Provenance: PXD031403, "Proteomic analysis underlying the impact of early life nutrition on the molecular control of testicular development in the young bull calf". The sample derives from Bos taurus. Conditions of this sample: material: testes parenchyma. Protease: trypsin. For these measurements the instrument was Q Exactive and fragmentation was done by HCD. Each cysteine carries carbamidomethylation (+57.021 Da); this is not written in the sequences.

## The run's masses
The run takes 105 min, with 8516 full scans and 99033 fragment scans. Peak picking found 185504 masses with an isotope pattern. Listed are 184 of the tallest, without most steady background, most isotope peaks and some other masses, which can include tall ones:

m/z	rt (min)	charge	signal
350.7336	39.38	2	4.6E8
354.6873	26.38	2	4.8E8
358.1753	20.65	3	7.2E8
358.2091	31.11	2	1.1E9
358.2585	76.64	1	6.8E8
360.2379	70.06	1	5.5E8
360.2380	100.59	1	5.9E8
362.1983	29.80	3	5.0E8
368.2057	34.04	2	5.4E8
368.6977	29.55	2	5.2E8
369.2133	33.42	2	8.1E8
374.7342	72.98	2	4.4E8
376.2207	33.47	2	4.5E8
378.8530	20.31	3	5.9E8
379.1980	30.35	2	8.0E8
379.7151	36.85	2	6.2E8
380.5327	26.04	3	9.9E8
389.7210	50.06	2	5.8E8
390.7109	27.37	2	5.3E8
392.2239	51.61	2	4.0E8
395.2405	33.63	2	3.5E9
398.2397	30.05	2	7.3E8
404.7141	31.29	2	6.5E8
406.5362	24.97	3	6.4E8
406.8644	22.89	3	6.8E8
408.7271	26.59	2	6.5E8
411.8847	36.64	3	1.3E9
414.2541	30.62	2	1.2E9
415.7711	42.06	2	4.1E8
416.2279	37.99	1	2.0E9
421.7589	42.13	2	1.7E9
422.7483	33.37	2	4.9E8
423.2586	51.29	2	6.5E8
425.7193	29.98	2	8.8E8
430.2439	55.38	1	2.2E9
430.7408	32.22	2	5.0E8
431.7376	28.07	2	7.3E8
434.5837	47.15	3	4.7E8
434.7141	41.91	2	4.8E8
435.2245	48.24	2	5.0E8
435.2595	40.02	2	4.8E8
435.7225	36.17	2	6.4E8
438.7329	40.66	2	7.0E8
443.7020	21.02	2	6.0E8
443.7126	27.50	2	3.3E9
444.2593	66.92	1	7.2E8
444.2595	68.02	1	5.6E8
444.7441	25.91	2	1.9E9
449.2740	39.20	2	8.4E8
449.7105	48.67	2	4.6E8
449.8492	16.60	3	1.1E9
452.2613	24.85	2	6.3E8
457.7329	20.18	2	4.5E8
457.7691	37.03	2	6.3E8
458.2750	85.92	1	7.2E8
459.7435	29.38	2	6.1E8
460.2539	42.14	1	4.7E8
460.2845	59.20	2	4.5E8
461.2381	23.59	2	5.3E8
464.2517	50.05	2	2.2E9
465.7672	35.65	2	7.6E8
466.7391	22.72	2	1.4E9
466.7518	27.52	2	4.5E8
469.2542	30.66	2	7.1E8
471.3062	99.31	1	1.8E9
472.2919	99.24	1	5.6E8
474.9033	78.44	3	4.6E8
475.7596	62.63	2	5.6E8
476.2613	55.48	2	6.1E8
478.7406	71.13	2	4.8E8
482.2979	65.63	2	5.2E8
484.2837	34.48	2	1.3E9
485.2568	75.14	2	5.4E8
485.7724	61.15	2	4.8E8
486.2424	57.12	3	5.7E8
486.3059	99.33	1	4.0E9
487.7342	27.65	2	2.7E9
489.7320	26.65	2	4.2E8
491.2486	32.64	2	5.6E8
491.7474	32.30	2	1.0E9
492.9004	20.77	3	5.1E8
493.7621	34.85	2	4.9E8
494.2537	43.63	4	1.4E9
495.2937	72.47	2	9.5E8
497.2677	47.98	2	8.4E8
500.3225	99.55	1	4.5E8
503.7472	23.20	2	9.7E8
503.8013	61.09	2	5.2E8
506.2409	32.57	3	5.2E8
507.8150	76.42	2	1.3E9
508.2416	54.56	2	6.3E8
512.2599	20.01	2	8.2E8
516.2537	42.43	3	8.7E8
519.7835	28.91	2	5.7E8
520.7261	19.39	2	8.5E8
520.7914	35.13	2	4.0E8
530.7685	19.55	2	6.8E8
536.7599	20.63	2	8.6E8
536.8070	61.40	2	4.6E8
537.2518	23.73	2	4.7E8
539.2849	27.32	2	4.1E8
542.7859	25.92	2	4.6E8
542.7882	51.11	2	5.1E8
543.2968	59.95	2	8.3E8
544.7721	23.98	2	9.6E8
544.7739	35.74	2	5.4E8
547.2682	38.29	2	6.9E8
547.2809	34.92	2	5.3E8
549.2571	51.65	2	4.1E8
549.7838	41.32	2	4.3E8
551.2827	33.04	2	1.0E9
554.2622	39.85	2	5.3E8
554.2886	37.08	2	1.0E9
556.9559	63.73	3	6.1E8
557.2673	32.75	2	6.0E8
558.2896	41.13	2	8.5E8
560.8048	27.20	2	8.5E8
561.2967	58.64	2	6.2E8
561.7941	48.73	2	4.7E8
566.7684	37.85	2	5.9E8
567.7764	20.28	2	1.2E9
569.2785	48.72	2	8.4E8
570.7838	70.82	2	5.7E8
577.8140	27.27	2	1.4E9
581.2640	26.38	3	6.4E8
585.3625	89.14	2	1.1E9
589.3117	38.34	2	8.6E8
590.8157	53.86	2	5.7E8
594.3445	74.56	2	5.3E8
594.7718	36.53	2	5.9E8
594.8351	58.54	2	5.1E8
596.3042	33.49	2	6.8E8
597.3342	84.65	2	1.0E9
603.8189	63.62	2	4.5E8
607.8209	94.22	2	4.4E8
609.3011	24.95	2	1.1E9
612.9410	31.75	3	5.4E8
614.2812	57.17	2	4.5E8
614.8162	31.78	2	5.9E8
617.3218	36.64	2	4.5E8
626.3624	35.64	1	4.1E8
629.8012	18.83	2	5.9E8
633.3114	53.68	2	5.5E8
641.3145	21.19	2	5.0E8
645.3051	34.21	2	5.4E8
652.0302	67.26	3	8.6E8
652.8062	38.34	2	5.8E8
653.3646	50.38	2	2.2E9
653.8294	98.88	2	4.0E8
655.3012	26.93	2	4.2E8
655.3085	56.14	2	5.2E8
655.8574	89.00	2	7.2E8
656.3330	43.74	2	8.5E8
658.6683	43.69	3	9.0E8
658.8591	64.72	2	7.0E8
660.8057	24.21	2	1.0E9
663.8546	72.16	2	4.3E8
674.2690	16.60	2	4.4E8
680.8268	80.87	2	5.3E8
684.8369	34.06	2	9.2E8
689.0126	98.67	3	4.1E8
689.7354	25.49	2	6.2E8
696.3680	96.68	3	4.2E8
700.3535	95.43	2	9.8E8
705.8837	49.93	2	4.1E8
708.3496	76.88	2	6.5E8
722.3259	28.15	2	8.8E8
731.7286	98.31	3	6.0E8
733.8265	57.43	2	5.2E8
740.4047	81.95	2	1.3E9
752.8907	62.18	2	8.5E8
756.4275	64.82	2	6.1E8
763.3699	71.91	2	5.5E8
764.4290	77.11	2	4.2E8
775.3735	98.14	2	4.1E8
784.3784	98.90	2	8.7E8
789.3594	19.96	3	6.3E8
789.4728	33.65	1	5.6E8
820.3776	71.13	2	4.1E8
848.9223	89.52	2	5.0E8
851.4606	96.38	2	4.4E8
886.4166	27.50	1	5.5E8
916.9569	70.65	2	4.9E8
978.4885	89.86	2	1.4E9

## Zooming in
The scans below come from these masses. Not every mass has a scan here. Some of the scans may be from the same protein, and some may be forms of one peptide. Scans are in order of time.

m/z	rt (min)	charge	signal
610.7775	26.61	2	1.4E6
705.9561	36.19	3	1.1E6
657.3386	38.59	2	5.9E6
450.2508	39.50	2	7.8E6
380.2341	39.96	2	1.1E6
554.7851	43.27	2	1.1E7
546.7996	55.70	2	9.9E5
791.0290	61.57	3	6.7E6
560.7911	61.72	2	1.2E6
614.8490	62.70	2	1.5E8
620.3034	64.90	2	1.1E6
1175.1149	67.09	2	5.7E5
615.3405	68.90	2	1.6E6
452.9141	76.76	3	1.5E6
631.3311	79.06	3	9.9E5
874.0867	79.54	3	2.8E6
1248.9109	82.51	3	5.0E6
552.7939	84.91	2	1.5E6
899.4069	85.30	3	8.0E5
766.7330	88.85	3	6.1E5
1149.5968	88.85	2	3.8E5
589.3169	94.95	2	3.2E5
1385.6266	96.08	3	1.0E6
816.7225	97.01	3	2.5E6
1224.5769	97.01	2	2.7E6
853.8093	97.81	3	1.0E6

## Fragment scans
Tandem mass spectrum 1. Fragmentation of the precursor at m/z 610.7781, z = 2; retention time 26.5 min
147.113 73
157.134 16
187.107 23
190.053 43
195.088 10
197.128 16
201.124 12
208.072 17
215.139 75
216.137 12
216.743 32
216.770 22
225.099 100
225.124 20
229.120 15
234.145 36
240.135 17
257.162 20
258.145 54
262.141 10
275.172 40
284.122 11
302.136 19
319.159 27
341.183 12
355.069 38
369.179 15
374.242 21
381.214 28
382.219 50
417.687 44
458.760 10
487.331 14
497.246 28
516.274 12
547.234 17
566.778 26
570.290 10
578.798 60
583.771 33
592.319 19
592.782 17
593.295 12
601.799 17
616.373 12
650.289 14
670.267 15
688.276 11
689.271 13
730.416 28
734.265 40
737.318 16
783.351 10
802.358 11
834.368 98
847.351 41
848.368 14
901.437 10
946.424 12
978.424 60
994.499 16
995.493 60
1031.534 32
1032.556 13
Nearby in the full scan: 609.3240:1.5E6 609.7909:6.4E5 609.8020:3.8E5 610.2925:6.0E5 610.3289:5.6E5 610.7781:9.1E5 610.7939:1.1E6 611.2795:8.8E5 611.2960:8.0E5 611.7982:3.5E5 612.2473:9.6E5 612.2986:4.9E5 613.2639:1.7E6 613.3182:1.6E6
Ions assigned: 147.113 (y1 +K) | 275.172 (y2 +Q) | 650.289 (y5 +MDE) | 737.318 (y6 +S) | 834.368 (y7 +P) | 417.687 (y7^2+) | 978.424 (y9 +GS) | 257.162 (y2-H2O) | 258.145 (y2-NH3) | 225.124 (b2-H2O) | 369.179 (b4-H2O) | 215.139 (a2)
Best match: EIGSPSMDEQK
Confidence: confident, 99%
Alternatives: none found

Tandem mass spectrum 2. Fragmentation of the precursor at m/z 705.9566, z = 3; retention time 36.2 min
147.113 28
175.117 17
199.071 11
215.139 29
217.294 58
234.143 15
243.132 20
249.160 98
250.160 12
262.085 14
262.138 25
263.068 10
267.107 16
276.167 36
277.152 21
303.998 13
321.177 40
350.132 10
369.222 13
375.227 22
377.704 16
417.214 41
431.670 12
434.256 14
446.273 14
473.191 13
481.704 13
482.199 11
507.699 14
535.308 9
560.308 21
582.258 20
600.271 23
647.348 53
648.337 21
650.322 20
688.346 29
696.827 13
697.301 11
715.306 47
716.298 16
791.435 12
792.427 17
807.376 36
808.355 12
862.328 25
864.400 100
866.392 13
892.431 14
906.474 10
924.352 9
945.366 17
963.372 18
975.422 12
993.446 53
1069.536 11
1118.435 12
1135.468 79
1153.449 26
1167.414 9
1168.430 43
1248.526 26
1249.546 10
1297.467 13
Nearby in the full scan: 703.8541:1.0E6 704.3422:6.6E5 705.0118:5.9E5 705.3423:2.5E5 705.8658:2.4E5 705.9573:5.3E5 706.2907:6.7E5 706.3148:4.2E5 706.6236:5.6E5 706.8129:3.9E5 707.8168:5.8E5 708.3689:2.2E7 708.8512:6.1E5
Ions assigned: 175.117 (y1 +R) | 276.167 (y2 +T) | 446.273 (y4 +AV) | 560.308 (y5 +N) | 647.348 (y6 +S) | 807.376 (y7 +C) | 864.400 (y8 +G) | 993.446 (y9 +E) | 267.107 (b2 +HE) | 600.271 (b5 +FSV) | 715.306 (b6 +D) | 862.328 (b7 +M(+15.99)) | 431.670 (b7^2+) | 963.372 (b8 +T) | 482.199 (b8^2+) | 975.422 (y9-H2O) | 1135.468 (y10-H2O) | 582.258 (b5-H2O) | 697.301 (b6-H2O) | 945.366 (b8-H2O) | 473.191 (b8-H2O^2+) | 262.085 (internal TC) | 263.068 (internal DM(+15.99))
Best match: HEFSVDM(+15.99)TCEGCSNAVTR
Confidence: confident, 99%
Alternatives: none found

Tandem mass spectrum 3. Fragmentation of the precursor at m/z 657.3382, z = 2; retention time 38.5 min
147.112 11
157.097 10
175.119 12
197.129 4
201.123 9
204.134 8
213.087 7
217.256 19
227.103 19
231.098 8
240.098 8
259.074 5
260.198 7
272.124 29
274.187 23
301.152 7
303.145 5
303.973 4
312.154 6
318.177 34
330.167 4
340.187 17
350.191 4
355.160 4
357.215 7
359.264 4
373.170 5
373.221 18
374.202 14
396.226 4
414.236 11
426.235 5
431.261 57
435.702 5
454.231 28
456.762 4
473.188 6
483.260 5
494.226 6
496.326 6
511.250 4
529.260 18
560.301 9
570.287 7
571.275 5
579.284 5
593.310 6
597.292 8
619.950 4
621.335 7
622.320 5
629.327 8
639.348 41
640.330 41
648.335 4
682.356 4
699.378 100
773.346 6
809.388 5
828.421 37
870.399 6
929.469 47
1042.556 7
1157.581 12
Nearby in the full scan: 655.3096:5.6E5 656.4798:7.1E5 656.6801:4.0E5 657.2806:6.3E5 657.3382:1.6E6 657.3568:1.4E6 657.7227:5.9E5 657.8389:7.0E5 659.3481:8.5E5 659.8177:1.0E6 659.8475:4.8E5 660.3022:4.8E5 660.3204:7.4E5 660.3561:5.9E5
Ions assigned: 175.119 (y1 +R) | 373.221 (y3 +PT) | 699.378 (y6 +PTQ) | 350.191 (y6^2+) | 828.421 (y7 +E) | 929.469 (y8 +T) | 1042.556 (y9 +L) | 1157.581 (y10 +D) | 157.097 (b2 +GV) | 272.124 (b3 +D) | 682.356 (y6-NH3) | 570.287 (y10-H2O^2+) | 597.292 (b6-H2O) | 648.335 (precursor-H2O^2+) | 312.154 (internal DLT-H2O) | 330.167 (internal DLT)
Best match: GVDLTEPTQPTR
Confidence: confident, 99%
Alternatives: none found

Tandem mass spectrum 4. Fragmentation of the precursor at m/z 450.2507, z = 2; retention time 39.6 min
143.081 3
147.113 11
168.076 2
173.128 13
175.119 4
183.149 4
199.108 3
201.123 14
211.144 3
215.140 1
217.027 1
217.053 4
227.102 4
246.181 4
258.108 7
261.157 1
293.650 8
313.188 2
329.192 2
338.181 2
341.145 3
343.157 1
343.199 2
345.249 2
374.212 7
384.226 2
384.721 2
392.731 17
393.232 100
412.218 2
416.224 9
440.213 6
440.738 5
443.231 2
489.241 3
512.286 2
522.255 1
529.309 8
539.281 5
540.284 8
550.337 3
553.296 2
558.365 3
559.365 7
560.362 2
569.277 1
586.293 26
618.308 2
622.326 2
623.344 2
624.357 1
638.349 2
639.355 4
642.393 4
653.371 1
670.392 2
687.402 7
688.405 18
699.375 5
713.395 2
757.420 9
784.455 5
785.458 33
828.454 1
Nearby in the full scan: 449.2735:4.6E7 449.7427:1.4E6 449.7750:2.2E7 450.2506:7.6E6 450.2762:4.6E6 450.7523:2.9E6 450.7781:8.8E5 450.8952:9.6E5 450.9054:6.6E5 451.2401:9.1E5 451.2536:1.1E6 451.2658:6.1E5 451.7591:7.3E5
Ions assigned: 175.119 (y1 +R) | 329.192 (y3 +GP) | 416.224 (y4 +S) | 529.309 (y5 +L) | 642.393 (y6 +L) | 757.420 (y7 +D) | 828.454 (y8 +A) | 143.081 (b2 +AA) | 258.108 (b3 +D) | 512.286 (y5-NH3) | 313.188 (y6-NH3^2+) | 553.296 (b6-H2O)
Best match: AADLLSGPR
Confidence: fairly confident, 90%
Alternatives: none found

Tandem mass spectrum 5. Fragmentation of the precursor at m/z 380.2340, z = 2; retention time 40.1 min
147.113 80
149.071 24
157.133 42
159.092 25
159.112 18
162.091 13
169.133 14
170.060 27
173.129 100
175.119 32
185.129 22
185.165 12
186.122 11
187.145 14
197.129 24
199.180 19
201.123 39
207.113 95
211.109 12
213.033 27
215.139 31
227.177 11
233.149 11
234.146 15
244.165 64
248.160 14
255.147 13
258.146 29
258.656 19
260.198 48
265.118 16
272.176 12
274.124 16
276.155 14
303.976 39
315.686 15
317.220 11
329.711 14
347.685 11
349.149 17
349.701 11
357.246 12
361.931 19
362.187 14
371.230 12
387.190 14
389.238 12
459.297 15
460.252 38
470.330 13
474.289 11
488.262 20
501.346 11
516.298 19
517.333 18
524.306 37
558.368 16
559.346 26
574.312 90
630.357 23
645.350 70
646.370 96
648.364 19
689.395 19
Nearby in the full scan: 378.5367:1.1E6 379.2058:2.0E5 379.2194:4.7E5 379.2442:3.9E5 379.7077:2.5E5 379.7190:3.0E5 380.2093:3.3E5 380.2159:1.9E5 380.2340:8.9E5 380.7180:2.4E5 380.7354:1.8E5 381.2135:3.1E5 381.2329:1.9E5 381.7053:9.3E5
Ions assigned: 147.113 (y1 +K) | 276.155 (y2 +E) | 389.238 (y3 +L) | 559.346 (y5 +GL) | 646.370 (y6 +S) | 201.123 (b2 +LS) | 258.146 (b3 +G) | 371.230 (b4 +L) | 173.129 (a2)
Best match: LSGLLEK
Confidence: leaning, 80%
Alternatives: TLGVLEK, doubtful, 10%

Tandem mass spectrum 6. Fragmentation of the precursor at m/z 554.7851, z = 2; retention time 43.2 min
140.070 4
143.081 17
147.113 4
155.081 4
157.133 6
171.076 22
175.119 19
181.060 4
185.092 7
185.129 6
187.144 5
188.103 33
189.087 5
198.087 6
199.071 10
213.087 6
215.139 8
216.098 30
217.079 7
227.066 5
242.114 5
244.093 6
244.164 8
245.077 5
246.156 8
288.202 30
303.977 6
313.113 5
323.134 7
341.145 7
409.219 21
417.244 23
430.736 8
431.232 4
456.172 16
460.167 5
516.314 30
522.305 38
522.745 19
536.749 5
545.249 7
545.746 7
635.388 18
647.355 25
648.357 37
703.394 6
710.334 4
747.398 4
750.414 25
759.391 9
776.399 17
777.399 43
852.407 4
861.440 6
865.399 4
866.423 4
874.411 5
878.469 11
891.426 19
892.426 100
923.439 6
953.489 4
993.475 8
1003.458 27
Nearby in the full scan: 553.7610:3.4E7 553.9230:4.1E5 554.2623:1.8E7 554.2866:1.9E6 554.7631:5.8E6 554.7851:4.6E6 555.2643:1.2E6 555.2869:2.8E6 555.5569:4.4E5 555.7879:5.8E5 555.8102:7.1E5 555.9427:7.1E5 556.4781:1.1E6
Ions assigned: 175.119 (y1 +R) | 246.156 (y2 +A) | 409.219 (y3 +Y) | 522.305 (y4 +L) | 635.388 (y5 +I) | 750.414 (y6 +D) | 878.469 (y7 +Q) | 861.440 (y7-NH3) | 430.736 (y7-H2O^2+) | 213.087 (b2-H2O) | 341.145 (b3-H2O) | 456.172 (b4-H2O)
Best match: ETQDILYAR
Confidence: confident, 99%
Alternatives: none found
Likely also present: NTDEMVELR, 2+, precursor 553.76. Ions: 216.098 (b2) | 288.202 (y2) | 417.244 (y3) | 460.167 (b4) | 516.314 (y4) | 647.355 (y5) | 776.399 (y6) | 891.426 (y7)

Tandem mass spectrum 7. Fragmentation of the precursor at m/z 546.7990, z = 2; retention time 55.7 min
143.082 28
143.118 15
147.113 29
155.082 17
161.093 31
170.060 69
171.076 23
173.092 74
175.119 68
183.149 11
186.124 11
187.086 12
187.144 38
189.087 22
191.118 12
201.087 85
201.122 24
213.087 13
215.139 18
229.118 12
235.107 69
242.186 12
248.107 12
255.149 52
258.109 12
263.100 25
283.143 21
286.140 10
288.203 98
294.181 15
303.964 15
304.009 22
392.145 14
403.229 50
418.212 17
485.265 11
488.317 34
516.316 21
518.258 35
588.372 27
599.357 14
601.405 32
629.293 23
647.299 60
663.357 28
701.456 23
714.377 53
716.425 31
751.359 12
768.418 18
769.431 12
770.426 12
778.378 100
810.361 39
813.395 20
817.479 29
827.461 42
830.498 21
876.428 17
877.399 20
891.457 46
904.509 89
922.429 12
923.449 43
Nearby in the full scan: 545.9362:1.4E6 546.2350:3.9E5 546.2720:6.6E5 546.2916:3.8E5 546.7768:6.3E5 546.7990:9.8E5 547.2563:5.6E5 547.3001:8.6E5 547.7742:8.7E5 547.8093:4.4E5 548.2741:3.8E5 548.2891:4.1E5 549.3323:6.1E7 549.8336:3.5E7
Ions assigned: 175.119 (y1 +R) | 288.203 (y2 +L) | 488.317 (y4 +SL) | 601.405 (y5 +I) | 716.425 (y6 +D) | 817.479 (y7 +T) | 904.509 (y8 +S) | 189.087 (b2 +ST) | 171.076 (b2-H2O) | 258.109 (b3-H2O) | 161.093 (a2)
Best match: STSTDISLLR
Confidence: confident, 99%
Alternatives: none found
Likely also present: AEIDM(+15.99)LDIR, 2+, precursor 546.27. Ions: 201.087 (b2) | 403.229 (y3) | 516.316 (y4) | 778.378 (y6) | 891.457 (y7)

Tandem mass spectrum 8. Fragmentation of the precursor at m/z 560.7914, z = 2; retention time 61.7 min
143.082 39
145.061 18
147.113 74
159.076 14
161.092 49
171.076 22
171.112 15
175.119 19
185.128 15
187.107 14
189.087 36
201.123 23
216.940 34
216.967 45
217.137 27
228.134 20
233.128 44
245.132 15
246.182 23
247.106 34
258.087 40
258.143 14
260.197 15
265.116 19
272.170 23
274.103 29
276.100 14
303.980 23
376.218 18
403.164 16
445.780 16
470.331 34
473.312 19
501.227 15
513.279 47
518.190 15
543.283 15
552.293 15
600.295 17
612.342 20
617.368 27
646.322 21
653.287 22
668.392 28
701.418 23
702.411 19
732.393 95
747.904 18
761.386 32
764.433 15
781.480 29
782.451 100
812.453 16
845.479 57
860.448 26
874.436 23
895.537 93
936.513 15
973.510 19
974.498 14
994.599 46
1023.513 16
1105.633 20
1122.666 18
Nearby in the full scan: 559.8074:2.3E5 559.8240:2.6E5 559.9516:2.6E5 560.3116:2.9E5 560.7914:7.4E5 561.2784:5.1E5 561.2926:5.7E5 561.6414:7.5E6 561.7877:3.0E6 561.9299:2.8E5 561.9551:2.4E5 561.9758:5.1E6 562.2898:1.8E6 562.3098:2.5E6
Ions assigned: 147.113 (y1 +K) | 260.197 (y2 +L) | 470.331 (y4 +PL) | 617.368 (y5 +M(+15.99)) | 732.393 (y6 +D) | 845.479 (y7 +I) | 145.061 (b2 +GS) | 276.100 (b3 +M) | 781.480 (y7-CH4SO) | 258.087 (b3-H2O)
Best match: GSMIDM(+15.99)PLLK
Confidence: confident, 99%
Alternatives: none found

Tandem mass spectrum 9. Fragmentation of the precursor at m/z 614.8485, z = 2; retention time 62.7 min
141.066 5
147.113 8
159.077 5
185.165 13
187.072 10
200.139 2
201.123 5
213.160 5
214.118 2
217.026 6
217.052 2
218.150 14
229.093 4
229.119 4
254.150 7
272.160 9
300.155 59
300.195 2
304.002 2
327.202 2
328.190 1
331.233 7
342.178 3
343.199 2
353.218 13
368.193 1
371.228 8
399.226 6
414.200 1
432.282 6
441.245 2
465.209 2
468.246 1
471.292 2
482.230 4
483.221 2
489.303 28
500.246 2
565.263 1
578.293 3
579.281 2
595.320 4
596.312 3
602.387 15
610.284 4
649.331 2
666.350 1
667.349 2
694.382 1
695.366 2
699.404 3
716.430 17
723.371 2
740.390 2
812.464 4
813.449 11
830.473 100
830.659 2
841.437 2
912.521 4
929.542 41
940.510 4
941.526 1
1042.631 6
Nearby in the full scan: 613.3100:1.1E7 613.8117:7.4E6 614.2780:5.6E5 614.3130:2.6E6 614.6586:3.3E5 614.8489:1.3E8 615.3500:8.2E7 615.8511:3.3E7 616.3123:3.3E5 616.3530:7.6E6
Ions assigned: 147.113 (y1 +K) | 218.150 (y2 +A) | 331.233 (y3 +I) | 432.282 (y4 +T) | 489.303 (y5 +G) | 602.387 (y6 +L) | 716.430 (y7 +N) | 830.473 (y8 +N) | 929.542 (y9 +V) | 1042.631 (y10 +L) | 187.072 (b2 +AD) | 300.155 (b3 +L) | 399.226 (b4 +V) | 740.390 (b7 +NNL) | 200.139 (y2-H2O) | 201.123 (y2-NH3) | 471.292 (y5-H2O) | 699.404 (y7-NH3) | 812.464 (y8-H2O) | 813.449 (y8-NH3) | 912.521 (y9-NH3) | 610.284 (b6-NH3) | 723.371 (b7-NH3) | 159.077 (a2) | 272.160 (a3) | 371.228 (a4) | 185.165 (internal LV-CO) | 213.160 (internal LV) | 214.118 (internal VN) | 229.093 (internal NN) | 229.119 (internal DL) | 327.202 (internal LVN) | 342.178 (internal NNL) | 343.199 (internal GTIA) | 441.245 (internal LVNN)
Best match: ADLVNNLGTIAK
Confidence: confident, 99%
Alternatives: none found

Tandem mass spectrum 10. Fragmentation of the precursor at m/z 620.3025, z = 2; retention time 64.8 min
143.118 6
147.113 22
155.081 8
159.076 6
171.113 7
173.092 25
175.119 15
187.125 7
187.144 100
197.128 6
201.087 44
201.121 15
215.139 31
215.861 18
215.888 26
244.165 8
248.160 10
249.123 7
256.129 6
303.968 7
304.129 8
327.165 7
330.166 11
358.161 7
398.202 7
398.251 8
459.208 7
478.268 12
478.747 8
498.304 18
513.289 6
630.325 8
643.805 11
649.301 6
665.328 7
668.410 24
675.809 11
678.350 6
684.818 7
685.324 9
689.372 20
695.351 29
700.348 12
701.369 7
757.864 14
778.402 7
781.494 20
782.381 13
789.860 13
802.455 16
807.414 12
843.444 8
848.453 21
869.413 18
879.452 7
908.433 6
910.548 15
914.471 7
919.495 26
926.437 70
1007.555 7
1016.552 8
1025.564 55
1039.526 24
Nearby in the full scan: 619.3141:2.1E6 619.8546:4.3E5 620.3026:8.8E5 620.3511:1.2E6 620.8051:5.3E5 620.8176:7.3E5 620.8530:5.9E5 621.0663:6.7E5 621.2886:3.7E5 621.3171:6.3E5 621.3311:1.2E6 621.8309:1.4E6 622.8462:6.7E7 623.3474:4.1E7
Ions assigned: 175.119 (y1 +R) | 695.351 (y5) | 782.381 (y6 +S) | 869.413 (y7 +S) | 926.437 (y8 +G) | 1039.526 (y9 +I) | 201.087 (b2 +AE) | 908.433 (y8-H2O) | 173.092 (a2)
Best match: AEIGSSPFFER
Confidence: confident, 99%
Alternatives: none found

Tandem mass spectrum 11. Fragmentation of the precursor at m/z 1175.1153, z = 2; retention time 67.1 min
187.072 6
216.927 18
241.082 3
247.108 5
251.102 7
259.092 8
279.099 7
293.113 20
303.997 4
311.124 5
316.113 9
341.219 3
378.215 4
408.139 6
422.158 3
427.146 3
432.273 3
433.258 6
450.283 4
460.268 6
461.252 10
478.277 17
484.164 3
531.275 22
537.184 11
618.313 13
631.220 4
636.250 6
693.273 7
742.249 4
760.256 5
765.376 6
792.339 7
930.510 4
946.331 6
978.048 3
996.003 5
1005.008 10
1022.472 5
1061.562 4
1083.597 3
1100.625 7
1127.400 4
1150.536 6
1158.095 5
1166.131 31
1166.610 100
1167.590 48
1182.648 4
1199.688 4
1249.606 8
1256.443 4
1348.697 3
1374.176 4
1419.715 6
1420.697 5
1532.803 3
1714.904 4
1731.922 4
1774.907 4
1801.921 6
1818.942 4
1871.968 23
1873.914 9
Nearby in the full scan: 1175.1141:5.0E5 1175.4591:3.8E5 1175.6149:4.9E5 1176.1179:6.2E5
Ions assigned: 531.275 (y5) | 618.313 (y6 +S) | 765.376 (y7 +F) | 1022.472 (y9 +EQ) | 1150.536 (y10 +Q) | 1249.606 (y11 +V) | 1348.697 (y12 +V) | 1419.715 (y13 +A) | 1532.803 (y14 +I) | 1774.907 (y16 +NQ) | 1871.968 (y17 +P) | 1005.008 (y18^2+ +H) | 1061.562 (y19^2+ +I) | 341.219 (b3 +QVI) | 478.277 (b4 +H) | 930.510 (b8) | 1100.625 (b10 +AV) | 1199.688 (b11 +V) | 1731.922 (b15) | 1818.942 (b16 +S) | 996.003 (y18-H2O^2+) | 460.268 (b4-H2O) | 461.252 (b4-NH3) | 1083.597 (b10-NH3) | 1182.648 (b11-NH3) | 1714.904 (b15-NH3) | 1801.921 (b16-NH3) | 450.283 (a4) | 1166.131 (precursor-H2O^2+) | 1166.610 (precursor-NH3^2+)
Best match: QVIHPNQIAVVQEQFSPSAEK
Confidence: confident, 99%
Alternatives: none found

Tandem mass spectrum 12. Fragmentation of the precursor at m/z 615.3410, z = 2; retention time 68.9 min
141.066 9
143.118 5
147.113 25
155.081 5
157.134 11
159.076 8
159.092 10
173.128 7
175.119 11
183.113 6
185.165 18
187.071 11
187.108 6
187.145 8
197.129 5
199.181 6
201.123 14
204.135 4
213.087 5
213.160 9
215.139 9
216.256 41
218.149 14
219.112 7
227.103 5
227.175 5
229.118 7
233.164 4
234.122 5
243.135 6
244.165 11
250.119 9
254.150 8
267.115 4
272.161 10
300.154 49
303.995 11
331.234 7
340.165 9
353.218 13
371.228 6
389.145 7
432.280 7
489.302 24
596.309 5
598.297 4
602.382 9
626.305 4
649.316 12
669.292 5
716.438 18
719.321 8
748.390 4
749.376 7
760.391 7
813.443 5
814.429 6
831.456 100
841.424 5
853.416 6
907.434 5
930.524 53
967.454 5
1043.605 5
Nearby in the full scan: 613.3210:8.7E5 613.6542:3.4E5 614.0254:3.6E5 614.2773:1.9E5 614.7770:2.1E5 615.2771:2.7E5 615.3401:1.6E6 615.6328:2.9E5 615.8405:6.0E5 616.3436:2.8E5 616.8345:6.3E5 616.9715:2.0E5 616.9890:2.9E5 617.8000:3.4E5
Relative to scan 9, this peptide measures about 0.99 Da heavier. Recurring here: scan 9's b2, b3, y1, y2, y3, y4, y5 and y6. Shifted by that mass: that scan's y8 to 831.456, y9 to 930.524, y10 to 1043.605.
Ions assigned: 147.113 (y1 +K) | 218.149 (y2 +A) | 331.234 (y3 +I) | 432.280 (y4 +T) | 489.302 (y5 +G) | 602.382 (y6 +L) | 831.456 (y8 +N(+0.98)N) | 930.524 (y9 +V) | 1043.605 (y10 +L) | 187.071 (b2 +AD) | 300.154 (b3 +L) | 201.123 (y2-NH3) | 813.443 (y8-H2O) | 814.429 (y8-NH3) | 159.076 (a2) | 272.161 (a3) | 185.165 (internal LV-CO) | 187.145 (internal TI-CO) | 197.129 (internal TI-H2O) | 213.160 (internal LV) | 215.139 (internal TI) | 229.118 (internal DL)
Best match: ADLVN(+0.98)NLGTIAK
Confidence: fairly confident, 90%
Alternatives: ADLVNN(+0.98)LGTIAK, doubtful, 5%

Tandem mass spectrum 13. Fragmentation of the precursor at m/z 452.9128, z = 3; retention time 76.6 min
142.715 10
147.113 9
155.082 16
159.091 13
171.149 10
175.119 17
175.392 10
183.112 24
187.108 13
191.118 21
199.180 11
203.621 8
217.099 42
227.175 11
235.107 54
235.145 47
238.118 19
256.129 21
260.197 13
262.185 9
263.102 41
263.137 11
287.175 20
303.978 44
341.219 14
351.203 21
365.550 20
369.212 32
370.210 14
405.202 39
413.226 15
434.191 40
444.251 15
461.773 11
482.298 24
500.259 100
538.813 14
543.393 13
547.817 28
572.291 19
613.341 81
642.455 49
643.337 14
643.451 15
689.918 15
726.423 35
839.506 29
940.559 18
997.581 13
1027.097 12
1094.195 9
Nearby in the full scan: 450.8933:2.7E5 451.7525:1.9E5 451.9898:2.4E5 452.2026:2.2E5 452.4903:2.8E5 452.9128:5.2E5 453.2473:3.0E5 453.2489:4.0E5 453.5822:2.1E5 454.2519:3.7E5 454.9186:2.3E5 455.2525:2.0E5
Ions assigned: 175.119 (y1 +R) | 413.226 (y3 +TH) | 500.259 (y4 +S) | 613.341 (y5 +L) | 726.423 (y6 +L) | 839.506 (y7 +L) | 940.559 (y8 +T) | 997.581 (y9 +G) | 547.817 (y10^2+ +P) | 365.550 (y10^3+) | 263.102 (b2 +FD) | 461.773 (y8-H2O^2+) | 538.813 (y10-H2O^2+) | 235.107 (a2) | 238.118 (internal PGT-H2O) | 256.129 (internal PGT) | 369.212 (internal PGTL) | 482.298 (internal PGTLL)
Best match: FDPGTLLLSTHR
Confidence: confident, 99%
Alternatives: none found

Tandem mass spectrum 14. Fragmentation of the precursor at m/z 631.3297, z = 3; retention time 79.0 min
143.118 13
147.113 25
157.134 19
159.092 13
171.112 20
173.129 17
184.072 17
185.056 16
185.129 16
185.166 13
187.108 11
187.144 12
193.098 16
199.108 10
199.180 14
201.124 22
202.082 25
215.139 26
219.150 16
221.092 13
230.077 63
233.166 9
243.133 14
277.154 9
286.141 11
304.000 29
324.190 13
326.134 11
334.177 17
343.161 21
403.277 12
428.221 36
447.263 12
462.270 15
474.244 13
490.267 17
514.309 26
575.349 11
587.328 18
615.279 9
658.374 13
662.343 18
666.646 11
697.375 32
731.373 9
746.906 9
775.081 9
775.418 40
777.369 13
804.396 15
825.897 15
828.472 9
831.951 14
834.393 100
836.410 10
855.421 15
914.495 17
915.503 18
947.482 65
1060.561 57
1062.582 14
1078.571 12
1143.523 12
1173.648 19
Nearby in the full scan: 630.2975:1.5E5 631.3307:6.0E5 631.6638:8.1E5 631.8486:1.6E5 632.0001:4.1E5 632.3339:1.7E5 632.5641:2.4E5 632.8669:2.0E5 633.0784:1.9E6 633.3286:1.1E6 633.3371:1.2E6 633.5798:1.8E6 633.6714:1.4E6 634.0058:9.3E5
Ions assigned: 147.113 (y1 +K) | 662.343 (y6) | 777.369 (y7 +D) | 834.393 (y8 +G) | 947.482 (y9 +I) | 474.244 (y9^2+) | 1060.561 (y10 +L) | 1173.648 (y11 +L) | 587.328 (y11^2+) | 697.375 (y13^2+ +GY) | 746.906 (y14^2+ +V) | 775.418 (y15^2+ +G) | 831.951 (y16^2+ +L) | 230.077 (b2 +ND) | 343.161 (b3 +L) | 326.134 (b3-NH3) | 202.082 (a2) | 143.118 (internal LG-CO) | 171.112 (internal LG) | 193.098 (internal GY-CO) | 221.092 (internal GY) | 277.154 (internal YL) | 286.141 (internal DLG) | 334.177 (internal GYL) | 447.263 (internal GYLL)
Best match: NDLGVGYLLIGDNDSAKK
Confidence: confident, 99%
Alternatives: none found

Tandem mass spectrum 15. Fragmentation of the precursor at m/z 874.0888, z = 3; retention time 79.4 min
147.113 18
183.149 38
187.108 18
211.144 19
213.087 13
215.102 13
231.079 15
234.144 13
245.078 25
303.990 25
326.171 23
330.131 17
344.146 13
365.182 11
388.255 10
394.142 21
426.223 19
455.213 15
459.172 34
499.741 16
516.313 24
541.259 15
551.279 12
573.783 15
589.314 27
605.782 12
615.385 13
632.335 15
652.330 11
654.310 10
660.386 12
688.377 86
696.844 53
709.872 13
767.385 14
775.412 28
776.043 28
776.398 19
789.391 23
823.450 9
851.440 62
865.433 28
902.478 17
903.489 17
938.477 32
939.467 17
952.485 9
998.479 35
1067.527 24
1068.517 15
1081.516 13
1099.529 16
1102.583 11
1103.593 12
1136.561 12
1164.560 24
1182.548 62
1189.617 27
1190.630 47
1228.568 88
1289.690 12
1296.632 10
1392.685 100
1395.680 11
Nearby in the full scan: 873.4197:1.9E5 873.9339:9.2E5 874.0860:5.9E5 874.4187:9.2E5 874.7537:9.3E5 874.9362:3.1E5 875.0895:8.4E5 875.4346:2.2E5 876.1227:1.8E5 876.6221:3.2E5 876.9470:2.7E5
Ions assigned: 147.113 (y1 +K) | 388.255 (y3 +QL) | 516.313 (y4 +Q) | 615.385 (y5 +V) | 775.412 (y6 +C) | 938.477 (y7 +Y) | 1067.527 (y8 +E) | 1182.548 (y9 +D) | 1392.685 (y11 +PI) | 696.844 (y11^2+) | 589.314 (b5) | 688.377 (b6 +V) | 851.440 (b7 +Y) | 426.223 (b7^2+) | 998.479 (b8 +M(+15.99)) | 499.741 (b8^2+) | 1099.529 (b9 +T) | 1228.568 (b10 +E) | 1081.516 (b9-H2O) | 541.259 (b9-H2O^2+) | 605.782 (b10-H2O^2+) | 654.310 (b11-H2O^2+) | 660.386 (a6) | 823.450 (a7) | 183.149 (internal PI-CO) | 211.144 (internal PI) | 245.078 (internal DE) | 326.171 (internal PID) | 455.213 (internal EPID)
Best match: RGFEVVYM(+15.99)TEPIDEYCVQQLK
Confidence: confident, 99%
Alternatives: none found
Likely also present: DVDEVSSLLHTSVMSK, 2+, precursor 873.94. Ions: 215.102 (b2) | 234.144 (y2) | 330.131 (b3) | 459.172 (b4) | 652.330 (y6) | 789.391 (y7) | 902.478 (y8) | 1189.617 (y11)

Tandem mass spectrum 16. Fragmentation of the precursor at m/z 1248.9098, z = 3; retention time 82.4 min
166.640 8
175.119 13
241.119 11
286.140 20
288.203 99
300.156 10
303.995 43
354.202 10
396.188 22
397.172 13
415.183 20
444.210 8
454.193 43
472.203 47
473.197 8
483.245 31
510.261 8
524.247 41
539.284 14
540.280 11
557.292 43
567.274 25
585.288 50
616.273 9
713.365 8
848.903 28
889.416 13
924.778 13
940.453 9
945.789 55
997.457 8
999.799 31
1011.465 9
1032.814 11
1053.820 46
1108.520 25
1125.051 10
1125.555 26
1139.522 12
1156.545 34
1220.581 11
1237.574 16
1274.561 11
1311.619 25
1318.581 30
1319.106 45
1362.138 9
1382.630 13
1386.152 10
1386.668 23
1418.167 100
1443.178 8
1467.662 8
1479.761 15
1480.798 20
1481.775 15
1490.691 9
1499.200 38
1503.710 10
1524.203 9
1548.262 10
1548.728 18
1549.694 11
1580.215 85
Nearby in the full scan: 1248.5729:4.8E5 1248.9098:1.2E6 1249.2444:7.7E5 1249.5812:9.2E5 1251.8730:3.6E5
Ions assigned: no assignments
Best match: unassigned

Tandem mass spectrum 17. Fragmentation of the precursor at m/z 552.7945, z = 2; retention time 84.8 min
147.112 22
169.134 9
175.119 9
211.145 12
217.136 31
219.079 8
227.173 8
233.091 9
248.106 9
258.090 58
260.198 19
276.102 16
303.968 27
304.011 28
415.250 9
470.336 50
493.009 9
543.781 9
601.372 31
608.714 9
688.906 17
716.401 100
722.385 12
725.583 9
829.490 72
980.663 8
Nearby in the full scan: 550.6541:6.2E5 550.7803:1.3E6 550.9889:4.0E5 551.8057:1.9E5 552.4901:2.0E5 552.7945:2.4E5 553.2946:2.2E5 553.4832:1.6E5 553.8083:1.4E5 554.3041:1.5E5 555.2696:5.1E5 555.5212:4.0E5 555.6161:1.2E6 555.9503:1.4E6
Compared with scan 8, the neutral mass is about 15.99 Da lighter. Recurring here: scan 8's b3, y1, y2 and y4. Shifted by that mass: scan 8's y5 to 601.372, y6 to 716.401, y7 to 829.490.
Ions assigned: 147.112 (y1 +K) | 260.198 (y2 +L) | 470.336 (y4 +PL) | 601.372 (y5 +M) | 716.401 (y6 +D) | 829.490 (y7 +I) | 415.250 (y7^2+) | 276.102 (b3 +GSM) | 258.090 (b3-H2O) | 248.106 (a3) | 543.781 (precursor-H2O^2+) | 211.145 (internal PL) | 219.079 (internal SM)
Best match: GSMIDMPLLK
Confidence: confident, 99%
Alternatives: none found

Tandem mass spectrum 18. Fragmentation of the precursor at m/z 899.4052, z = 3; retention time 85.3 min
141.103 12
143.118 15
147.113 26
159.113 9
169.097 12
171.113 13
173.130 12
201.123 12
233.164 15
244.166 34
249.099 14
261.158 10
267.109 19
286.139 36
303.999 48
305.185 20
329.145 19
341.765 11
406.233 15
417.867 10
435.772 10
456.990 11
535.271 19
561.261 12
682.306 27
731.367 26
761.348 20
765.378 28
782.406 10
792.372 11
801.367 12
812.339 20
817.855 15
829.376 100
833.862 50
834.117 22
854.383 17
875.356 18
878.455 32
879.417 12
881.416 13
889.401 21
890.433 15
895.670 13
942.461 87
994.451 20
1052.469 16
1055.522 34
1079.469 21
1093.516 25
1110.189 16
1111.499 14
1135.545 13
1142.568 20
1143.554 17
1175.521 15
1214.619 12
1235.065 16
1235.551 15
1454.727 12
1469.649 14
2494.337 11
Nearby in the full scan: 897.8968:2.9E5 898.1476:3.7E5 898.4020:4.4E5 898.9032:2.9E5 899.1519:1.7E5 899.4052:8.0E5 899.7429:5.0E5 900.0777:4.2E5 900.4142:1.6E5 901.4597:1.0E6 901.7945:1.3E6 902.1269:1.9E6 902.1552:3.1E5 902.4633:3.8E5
Ions assigned: 147.113 (y1 +K) | 305.185 (y3 +SA) | 406.233 (y4 +T) | 535.271 (y5 +E) | 682.306 (y6 +M(+15.99)) | 829.376 (y7 +F) | 942.461 (y8 +L) | 1142.568 (y10 +SL) | 171.113 (b2 +AV) | 286.139 (b3 +D) | 561.261 (b5 +FQ) | 761.348 (b7 +EA) | 889.401 (b8 +Q) | 201.123 (y2-NH3) | 765.378 (y7-CH4SO) | 812.339 (y7-NH3) | 1469.649 (y13-NH3) | 143.118 (a2) | 329.145 (internal QEA)
Best match: AVDFQEAQSYADDNSLLFM(+15.99)ETSAK
Confidence: confident, 99%
Alternatives: none found

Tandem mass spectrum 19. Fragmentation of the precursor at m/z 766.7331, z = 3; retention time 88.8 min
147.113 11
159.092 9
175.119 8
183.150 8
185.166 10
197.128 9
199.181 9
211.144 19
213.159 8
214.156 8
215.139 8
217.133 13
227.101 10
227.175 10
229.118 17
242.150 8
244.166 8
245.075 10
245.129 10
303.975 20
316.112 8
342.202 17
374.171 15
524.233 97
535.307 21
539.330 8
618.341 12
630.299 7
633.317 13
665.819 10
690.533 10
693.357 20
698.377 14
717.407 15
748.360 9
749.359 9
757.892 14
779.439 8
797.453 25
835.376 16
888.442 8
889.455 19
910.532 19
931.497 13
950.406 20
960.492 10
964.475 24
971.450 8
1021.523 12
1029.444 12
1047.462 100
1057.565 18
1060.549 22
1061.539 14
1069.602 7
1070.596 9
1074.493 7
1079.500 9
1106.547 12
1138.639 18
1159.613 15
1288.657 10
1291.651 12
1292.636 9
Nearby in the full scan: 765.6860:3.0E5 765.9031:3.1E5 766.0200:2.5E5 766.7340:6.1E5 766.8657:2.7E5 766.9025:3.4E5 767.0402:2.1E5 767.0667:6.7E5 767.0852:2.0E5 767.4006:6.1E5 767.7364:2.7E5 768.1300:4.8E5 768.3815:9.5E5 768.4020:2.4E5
Ions assigned: 147.113 (y1 +K) | 633.317 (y6) | 748.360 (y7 +D) | 835.376 (y8 +S) | 950.406 (y9 +N(+0.98)) | 1047.462 (y10 +P) | 524.233 (y10^2+) | 213.159 (b2 +LV) | 698.377 (b8) | 797.453 (b9 +V) | 910.532 (b10 +L) | 1138.639 (b12 +LD) | 1029.444 (y10-H2O) | 779.439 (b9-H2O) | 185.166 (a2) | 342.202 (internal LLD)
Best match: LVGQGATAVLLDLPN(+0.98)SDGETQAK
Confidence: confident, 99%
Alternatives: none found

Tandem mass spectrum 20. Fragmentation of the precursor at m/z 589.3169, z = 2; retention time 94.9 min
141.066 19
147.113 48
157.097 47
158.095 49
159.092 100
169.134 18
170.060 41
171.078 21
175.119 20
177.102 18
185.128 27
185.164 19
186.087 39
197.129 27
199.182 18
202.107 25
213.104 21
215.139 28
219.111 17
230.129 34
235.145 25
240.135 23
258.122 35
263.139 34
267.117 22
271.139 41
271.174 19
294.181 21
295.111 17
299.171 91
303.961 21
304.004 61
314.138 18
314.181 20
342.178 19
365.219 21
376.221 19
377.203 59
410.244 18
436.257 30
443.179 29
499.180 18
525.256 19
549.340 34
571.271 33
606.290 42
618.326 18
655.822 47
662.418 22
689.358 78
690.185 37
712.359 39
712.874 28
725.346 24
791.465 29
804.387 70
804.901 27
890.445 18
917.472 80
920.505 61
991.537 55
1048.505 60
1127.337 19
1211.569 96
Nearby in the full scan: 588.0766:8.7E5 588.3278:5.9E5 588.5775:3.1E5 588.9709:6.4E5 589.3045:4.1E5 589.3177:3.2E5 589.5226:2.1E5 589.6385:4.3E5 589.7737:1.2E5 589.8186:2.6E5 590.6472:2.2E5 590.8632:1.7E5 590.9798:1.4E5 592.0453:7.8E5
Ions assigned: 147.113 (y1 +K) | 294.181 (y2 +F) | 365.219 (y3 +A) | 436.257 (y4 +A) | 549.340 (y5 +I) | 662.418 (y6 +L) | 791.465 (y7 +E) | 920.505 (y8 +E) | 991.537 (y9 +A) | 258.122 (b2 +WA) | 230.129 (a2) | 159.092 (imm(W))
Best match: WAEELIAAFK
Confidence: confident, 99%
Alternatives: none found
Likely also present: GVNAIVYMIDAADREK, 3+, precursor 588.97. Ions: 157.097 (b2) | 271.139 (b3) | 342.178 (b4) | 689.358 (y6) | 804.387 (y7) | 917.472 (y8) | 1048.505 (y9) | 1211.569 (y10)

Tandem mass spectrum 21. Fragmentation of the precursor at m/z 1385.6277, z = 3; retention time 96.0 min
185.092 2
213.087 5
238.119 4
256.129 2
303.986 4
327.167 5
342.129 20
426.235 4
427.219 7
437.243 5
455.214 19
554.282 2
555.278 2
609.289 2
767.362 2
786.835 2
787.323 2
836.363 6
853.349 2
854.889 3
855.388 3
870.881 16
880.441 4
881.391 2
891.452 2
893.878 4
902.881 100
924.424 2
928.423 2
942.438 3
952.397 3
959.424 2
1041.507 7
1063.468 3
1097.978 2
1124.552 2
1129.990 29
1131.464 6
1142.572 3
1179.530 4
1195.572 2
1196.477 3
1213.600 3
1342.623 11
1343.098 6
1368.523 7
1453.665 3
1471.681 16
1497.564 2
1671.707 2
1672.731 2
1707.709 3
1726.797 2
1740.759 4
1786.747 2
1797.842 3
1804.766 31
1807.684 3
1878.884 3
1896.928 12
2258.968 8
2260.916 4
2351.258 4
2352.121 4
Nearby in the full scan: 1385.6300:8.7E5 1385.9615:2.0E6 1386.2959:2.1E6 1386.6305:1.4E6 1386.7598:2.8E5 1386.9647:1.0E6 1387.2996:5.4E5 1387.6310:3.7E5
Ions assigned: 952.397 (y8) | 1196.477 (y10 +ED) | 1368.523 (y12 +GD) | 1497.564 (y13 +E) | 1707.709 (y15 +PL) | 1804.766 (y16 +P) | 902.881 (y16^2+) | 959.424 (y17^2+ +I) | 2258.968 (y20 +PDE) | 1129.990 (y20^2+) | 1179.530 (y21^2+ +V) | 1671.707 (y31^2+) | 942.438 (b9) | 1041.507 (b10 +V) | 1142.572 (b11 +T) | 1213.600 (b12 +A) | 1342.623 (b13 +E) | 1471.681 (b14 +E) | 1726.797 (b17 +PSA) | 1797.842 (b18 +A) | 1896.928 (b19 +V) | 1740.759 (y16-CH4SO) | 1786.747 (y16-H2O) | 870.881 (y16-CH4SO^2+) | 893.878 (y16-H2O^2+) | 924.424 (b9-H2O) | 1124.552 (b11-H2O) | 1195.572 (b12-H2O) | 1453.665 (b14-H2O) | 1878.884 (b19-H2O) | 185.092 (internal PS) | 213.087 (internal PD) | 238.119 (internal PSA-H2O) | 256.129 (internal PSA) | 327.167 (internal PSAA) | 342.129 (internal PDE) | 426.235 (internal PSAAV) | 437.243 (internal EIPP) | 455.214 (internal PDEI) | 609.289 (internal PPLEGD)
Best match: LGLGIDEDEVTAEEPSAAVPDEIPPLEGDEDASRM(+15.99)EEVD
Confidence: fairly confident, 90%
Alternatives: none found

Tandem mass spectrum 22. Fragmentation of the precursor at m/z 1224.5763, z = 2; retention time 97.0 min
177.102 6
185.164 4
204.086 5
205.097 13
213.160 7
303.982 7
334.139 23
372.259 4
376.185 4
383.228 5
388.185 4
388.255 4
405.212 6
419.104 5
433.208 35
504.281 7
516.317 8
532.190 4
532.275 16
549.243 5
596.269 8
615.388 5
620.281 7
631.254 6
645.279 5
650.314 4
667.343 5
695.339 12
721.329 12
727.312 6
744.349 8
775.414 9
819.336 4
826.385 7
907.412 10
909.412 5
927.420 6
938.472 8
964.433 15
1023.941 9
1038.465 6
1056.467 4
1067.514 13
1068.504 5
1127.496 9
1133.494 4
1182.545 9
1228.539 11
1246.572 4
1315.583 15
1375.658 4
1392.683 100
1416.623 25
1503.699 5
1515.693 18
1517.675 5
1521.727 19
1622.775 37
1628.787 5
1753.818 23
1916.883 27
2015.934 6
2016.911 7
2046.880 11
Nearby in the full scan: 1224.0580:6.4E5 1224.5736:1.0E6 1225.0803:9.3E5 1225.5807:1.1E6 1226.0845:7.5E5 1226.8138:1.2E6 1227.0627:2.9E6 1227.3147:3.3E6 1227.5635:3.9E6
Against scan 15, the neutral mass is about 172.11 Da lighter. The peaks in common include scan 15's y3, y4, y5, y6, y7, y8, y9 and y11. Shifted by that mass: that scan's b8 to 826.385 (b7 here), b9 to 927.420 (b8 here), b10 to 1056.467 (b9 here).
Ions assigned: 388.255 (y3 +QLK) | 516.317 (y4 +Q) | 615.388 (y5 +V) | 775.414 (y6 +C) | 938.472 (y7 +Y) | 1067.514 (y8 +E) | 1182.545 (y9 +D) | 1392.683 (y11 +PI) | 1521.727 (y12 +E) | 1622.775 (y13 +T) | 1753.818 (y14 +M) | 1916.883 (y15 +Y) | 2015.934 (y16 +V) | 205.097 (b2 +GF) | 334.139 (b3 +E) | 433.208 (b4 +V) | 532.275 (b5 +V) | 695.339 (b6 +Y) | 826.385 (b7 +M) | 927.420 (b8 +T) | 1056.467 (b9 +E) | 1375.658 (y11-NH3) | 1503.699 (y12-H2O) | 909.412 (b8-H2O) | 1038.465 (b9-H2O) | 177.102 (a2) | 405.212 (a4) | 504.281 (a5) | 667.343 (a6) | 376.185 (internal FEV)
Best match: GFEVVYMTEPIDEYCVQQLK
Confidence: confident, 99%
Alternatives: none found

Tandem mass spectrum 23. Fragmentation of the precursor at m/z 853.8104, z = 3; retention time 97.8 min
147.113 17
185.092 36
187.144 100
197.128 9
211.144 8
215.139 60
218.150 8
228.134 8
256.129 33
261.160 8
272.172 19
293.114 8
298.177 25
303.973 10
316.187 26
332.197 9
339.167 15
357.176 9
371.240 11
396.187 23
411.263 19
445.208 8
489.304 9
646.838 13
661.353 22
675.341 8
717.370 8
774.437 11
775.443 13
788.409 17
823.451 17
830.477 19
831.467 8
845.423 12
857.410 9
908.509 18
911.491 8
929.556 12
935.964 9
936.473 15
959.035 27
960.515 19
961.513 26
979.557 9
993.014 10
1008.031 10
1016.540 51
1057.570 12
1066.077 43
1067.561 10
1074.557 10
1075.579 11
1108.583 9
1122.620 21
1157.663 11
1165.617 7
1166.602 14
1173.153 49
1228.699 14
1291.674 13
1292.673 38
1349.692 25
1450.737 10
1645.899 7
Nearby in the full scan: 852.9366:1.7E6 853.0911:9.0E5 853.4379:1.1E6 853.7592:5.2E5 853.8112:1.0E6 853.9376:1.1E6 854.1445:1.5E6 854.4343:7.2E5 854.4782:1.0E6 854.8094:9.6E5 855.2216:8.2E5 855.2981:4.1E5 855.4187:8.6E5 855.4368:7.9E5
Against scan 9, the neutral mass is about 1330.73 Da heavier. The peaks in common include scan 9's y1, y2, y5, y8 and y9.
Ions assigned: 147.113 (y1 +K) | 218.150 (y2 +A) | 489.304 (y5 +GTI) | 830.477 (y8 +NNL) | 929.556 (y9 +V) | 1157.663 (y11 +DL) | 1228.699 (y12 +A) | 1645.899 (y16) | 823.451 (y16^2+) | 908.509 (y18^2+ +GI) | 959.035 (y19^2+ +T) | 1016.540 (y20^2+ +D) | 1066.077 (y21^2+ +V) | 1122.620 (y22^2+ +L) | 1173.153 (y23^2+ +T) | 215.139 (b2 +TL) | 316.187 (b3 +T) | 1008.031 (y20-NH3^2+) | 1057.570 (y21-NH3^2+) | 197.128 (b2-H2O) | 298.177 (b3-H2O) | 411.263 (b4-H2O) | 187.144 (a2) | 228.134 (internal NL)
Best match: TLTLVDTGIGMTKADLVNNLGTIAK
Confidence: confident, 99%
Alternatives: none found

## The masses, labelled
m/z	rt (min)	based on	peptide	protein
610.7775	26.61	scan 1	EIGSPSMDEQK	FKBP5
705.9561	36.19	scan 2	HEFSVDM(+15.99)TCEGCSNAVTR	ATOX1
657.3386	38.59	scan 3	GVDLTEPTQPTR	RAB5A
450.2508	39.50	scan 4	AADLLSGPR	ALDH4A1
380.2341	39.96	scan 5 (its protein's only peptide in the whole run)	LSGLLEK (uncertain)	VPS72, if the peptide is right (rests on one peptide)
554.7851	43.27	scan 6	ETQDILYAR	CLYBL
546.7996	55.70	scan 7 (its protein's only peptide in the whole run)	STSTDISLLR	SECISBP2 (rests on one peptide)
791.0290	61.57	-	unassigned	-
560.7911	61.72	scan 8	GSMIDM(+15.99)PLLK	CLYBL
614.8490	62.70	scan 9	ADLVNNLGTIAK	HSP90AB1
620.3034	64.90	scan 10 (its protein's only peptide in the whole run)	AEIGSSPFFER	LPXN (rests on one peptide)
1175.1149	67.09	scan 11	QVIHPNQIAVVQEQFSPSAEK	CLYBL
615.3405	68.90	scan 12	ADLVN(+0.98)NLGTIAK (site uncertain)	HSP90AB1
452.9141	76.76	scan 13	FDPGTLLLSTHR	VPS36
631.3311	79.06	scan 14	NDLGVGYLLIGDNDSAKK	ASPH
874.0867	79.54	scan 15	RGFEVVYM(+15.99)TEPIDEYCVQQLK	HSP90AB1
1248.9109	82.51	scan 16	unassigned	-
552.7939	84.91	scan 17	GSMIDMPLLK	CLYBL
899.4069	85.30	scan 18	AVDFQEAQSYADDNSLLFM(+15.99)ETSAK	RAB5A
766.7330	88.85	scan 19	LVGQGATAVLLDLPN(+0.98)SDGETQAK	HSD17B10
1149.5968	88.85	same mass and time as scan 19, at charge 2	LVGQGATAVLLDLPN(+0.98)SDGETQAK	HSD17B10
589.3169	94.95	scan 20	WAEELIAAFK	CLYBL
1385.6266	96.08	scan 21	LGLGIDEDEVTAEEPSAAVPDEIPPLEGDEDASRM(+15.99)EEVD	HSP90AB1
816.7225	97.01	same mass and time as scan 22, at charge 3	GFEVVYMTEPIDEYCVQQLK	HSP90AB1
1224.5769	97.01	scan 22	GFEVVYMTEPIDEYCVQQLK	HSP90AB1
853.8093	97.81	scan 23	TLTLVDTGIGMTKADLVNNLGTIAK	HSP90AB1

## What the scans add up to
- Scans 3 and 18: 2 peptides of Ras-related protein Rab-5A (RAB5A, Q0IIG7). These scans cover residues 142-165 and 198-209 of its 215 residues.
- Scans 6, 8, 11, 17 and 20: 4 peptides of Citramalyl-CoA lyase, mitochondrial (CLYBL, A6QL68). These scans cover residues 219-227, 271-291, 294-303 and 317-326 of its 341 residues.
- Scans 9, 12, 15, 21, 22 and 23: 5 peptides of Heat shock protein HSP 90-beta (HSP90AB1, Q76LV1). These scans cover residues 83-107, 506-526 and 686-724 of its 724 residues.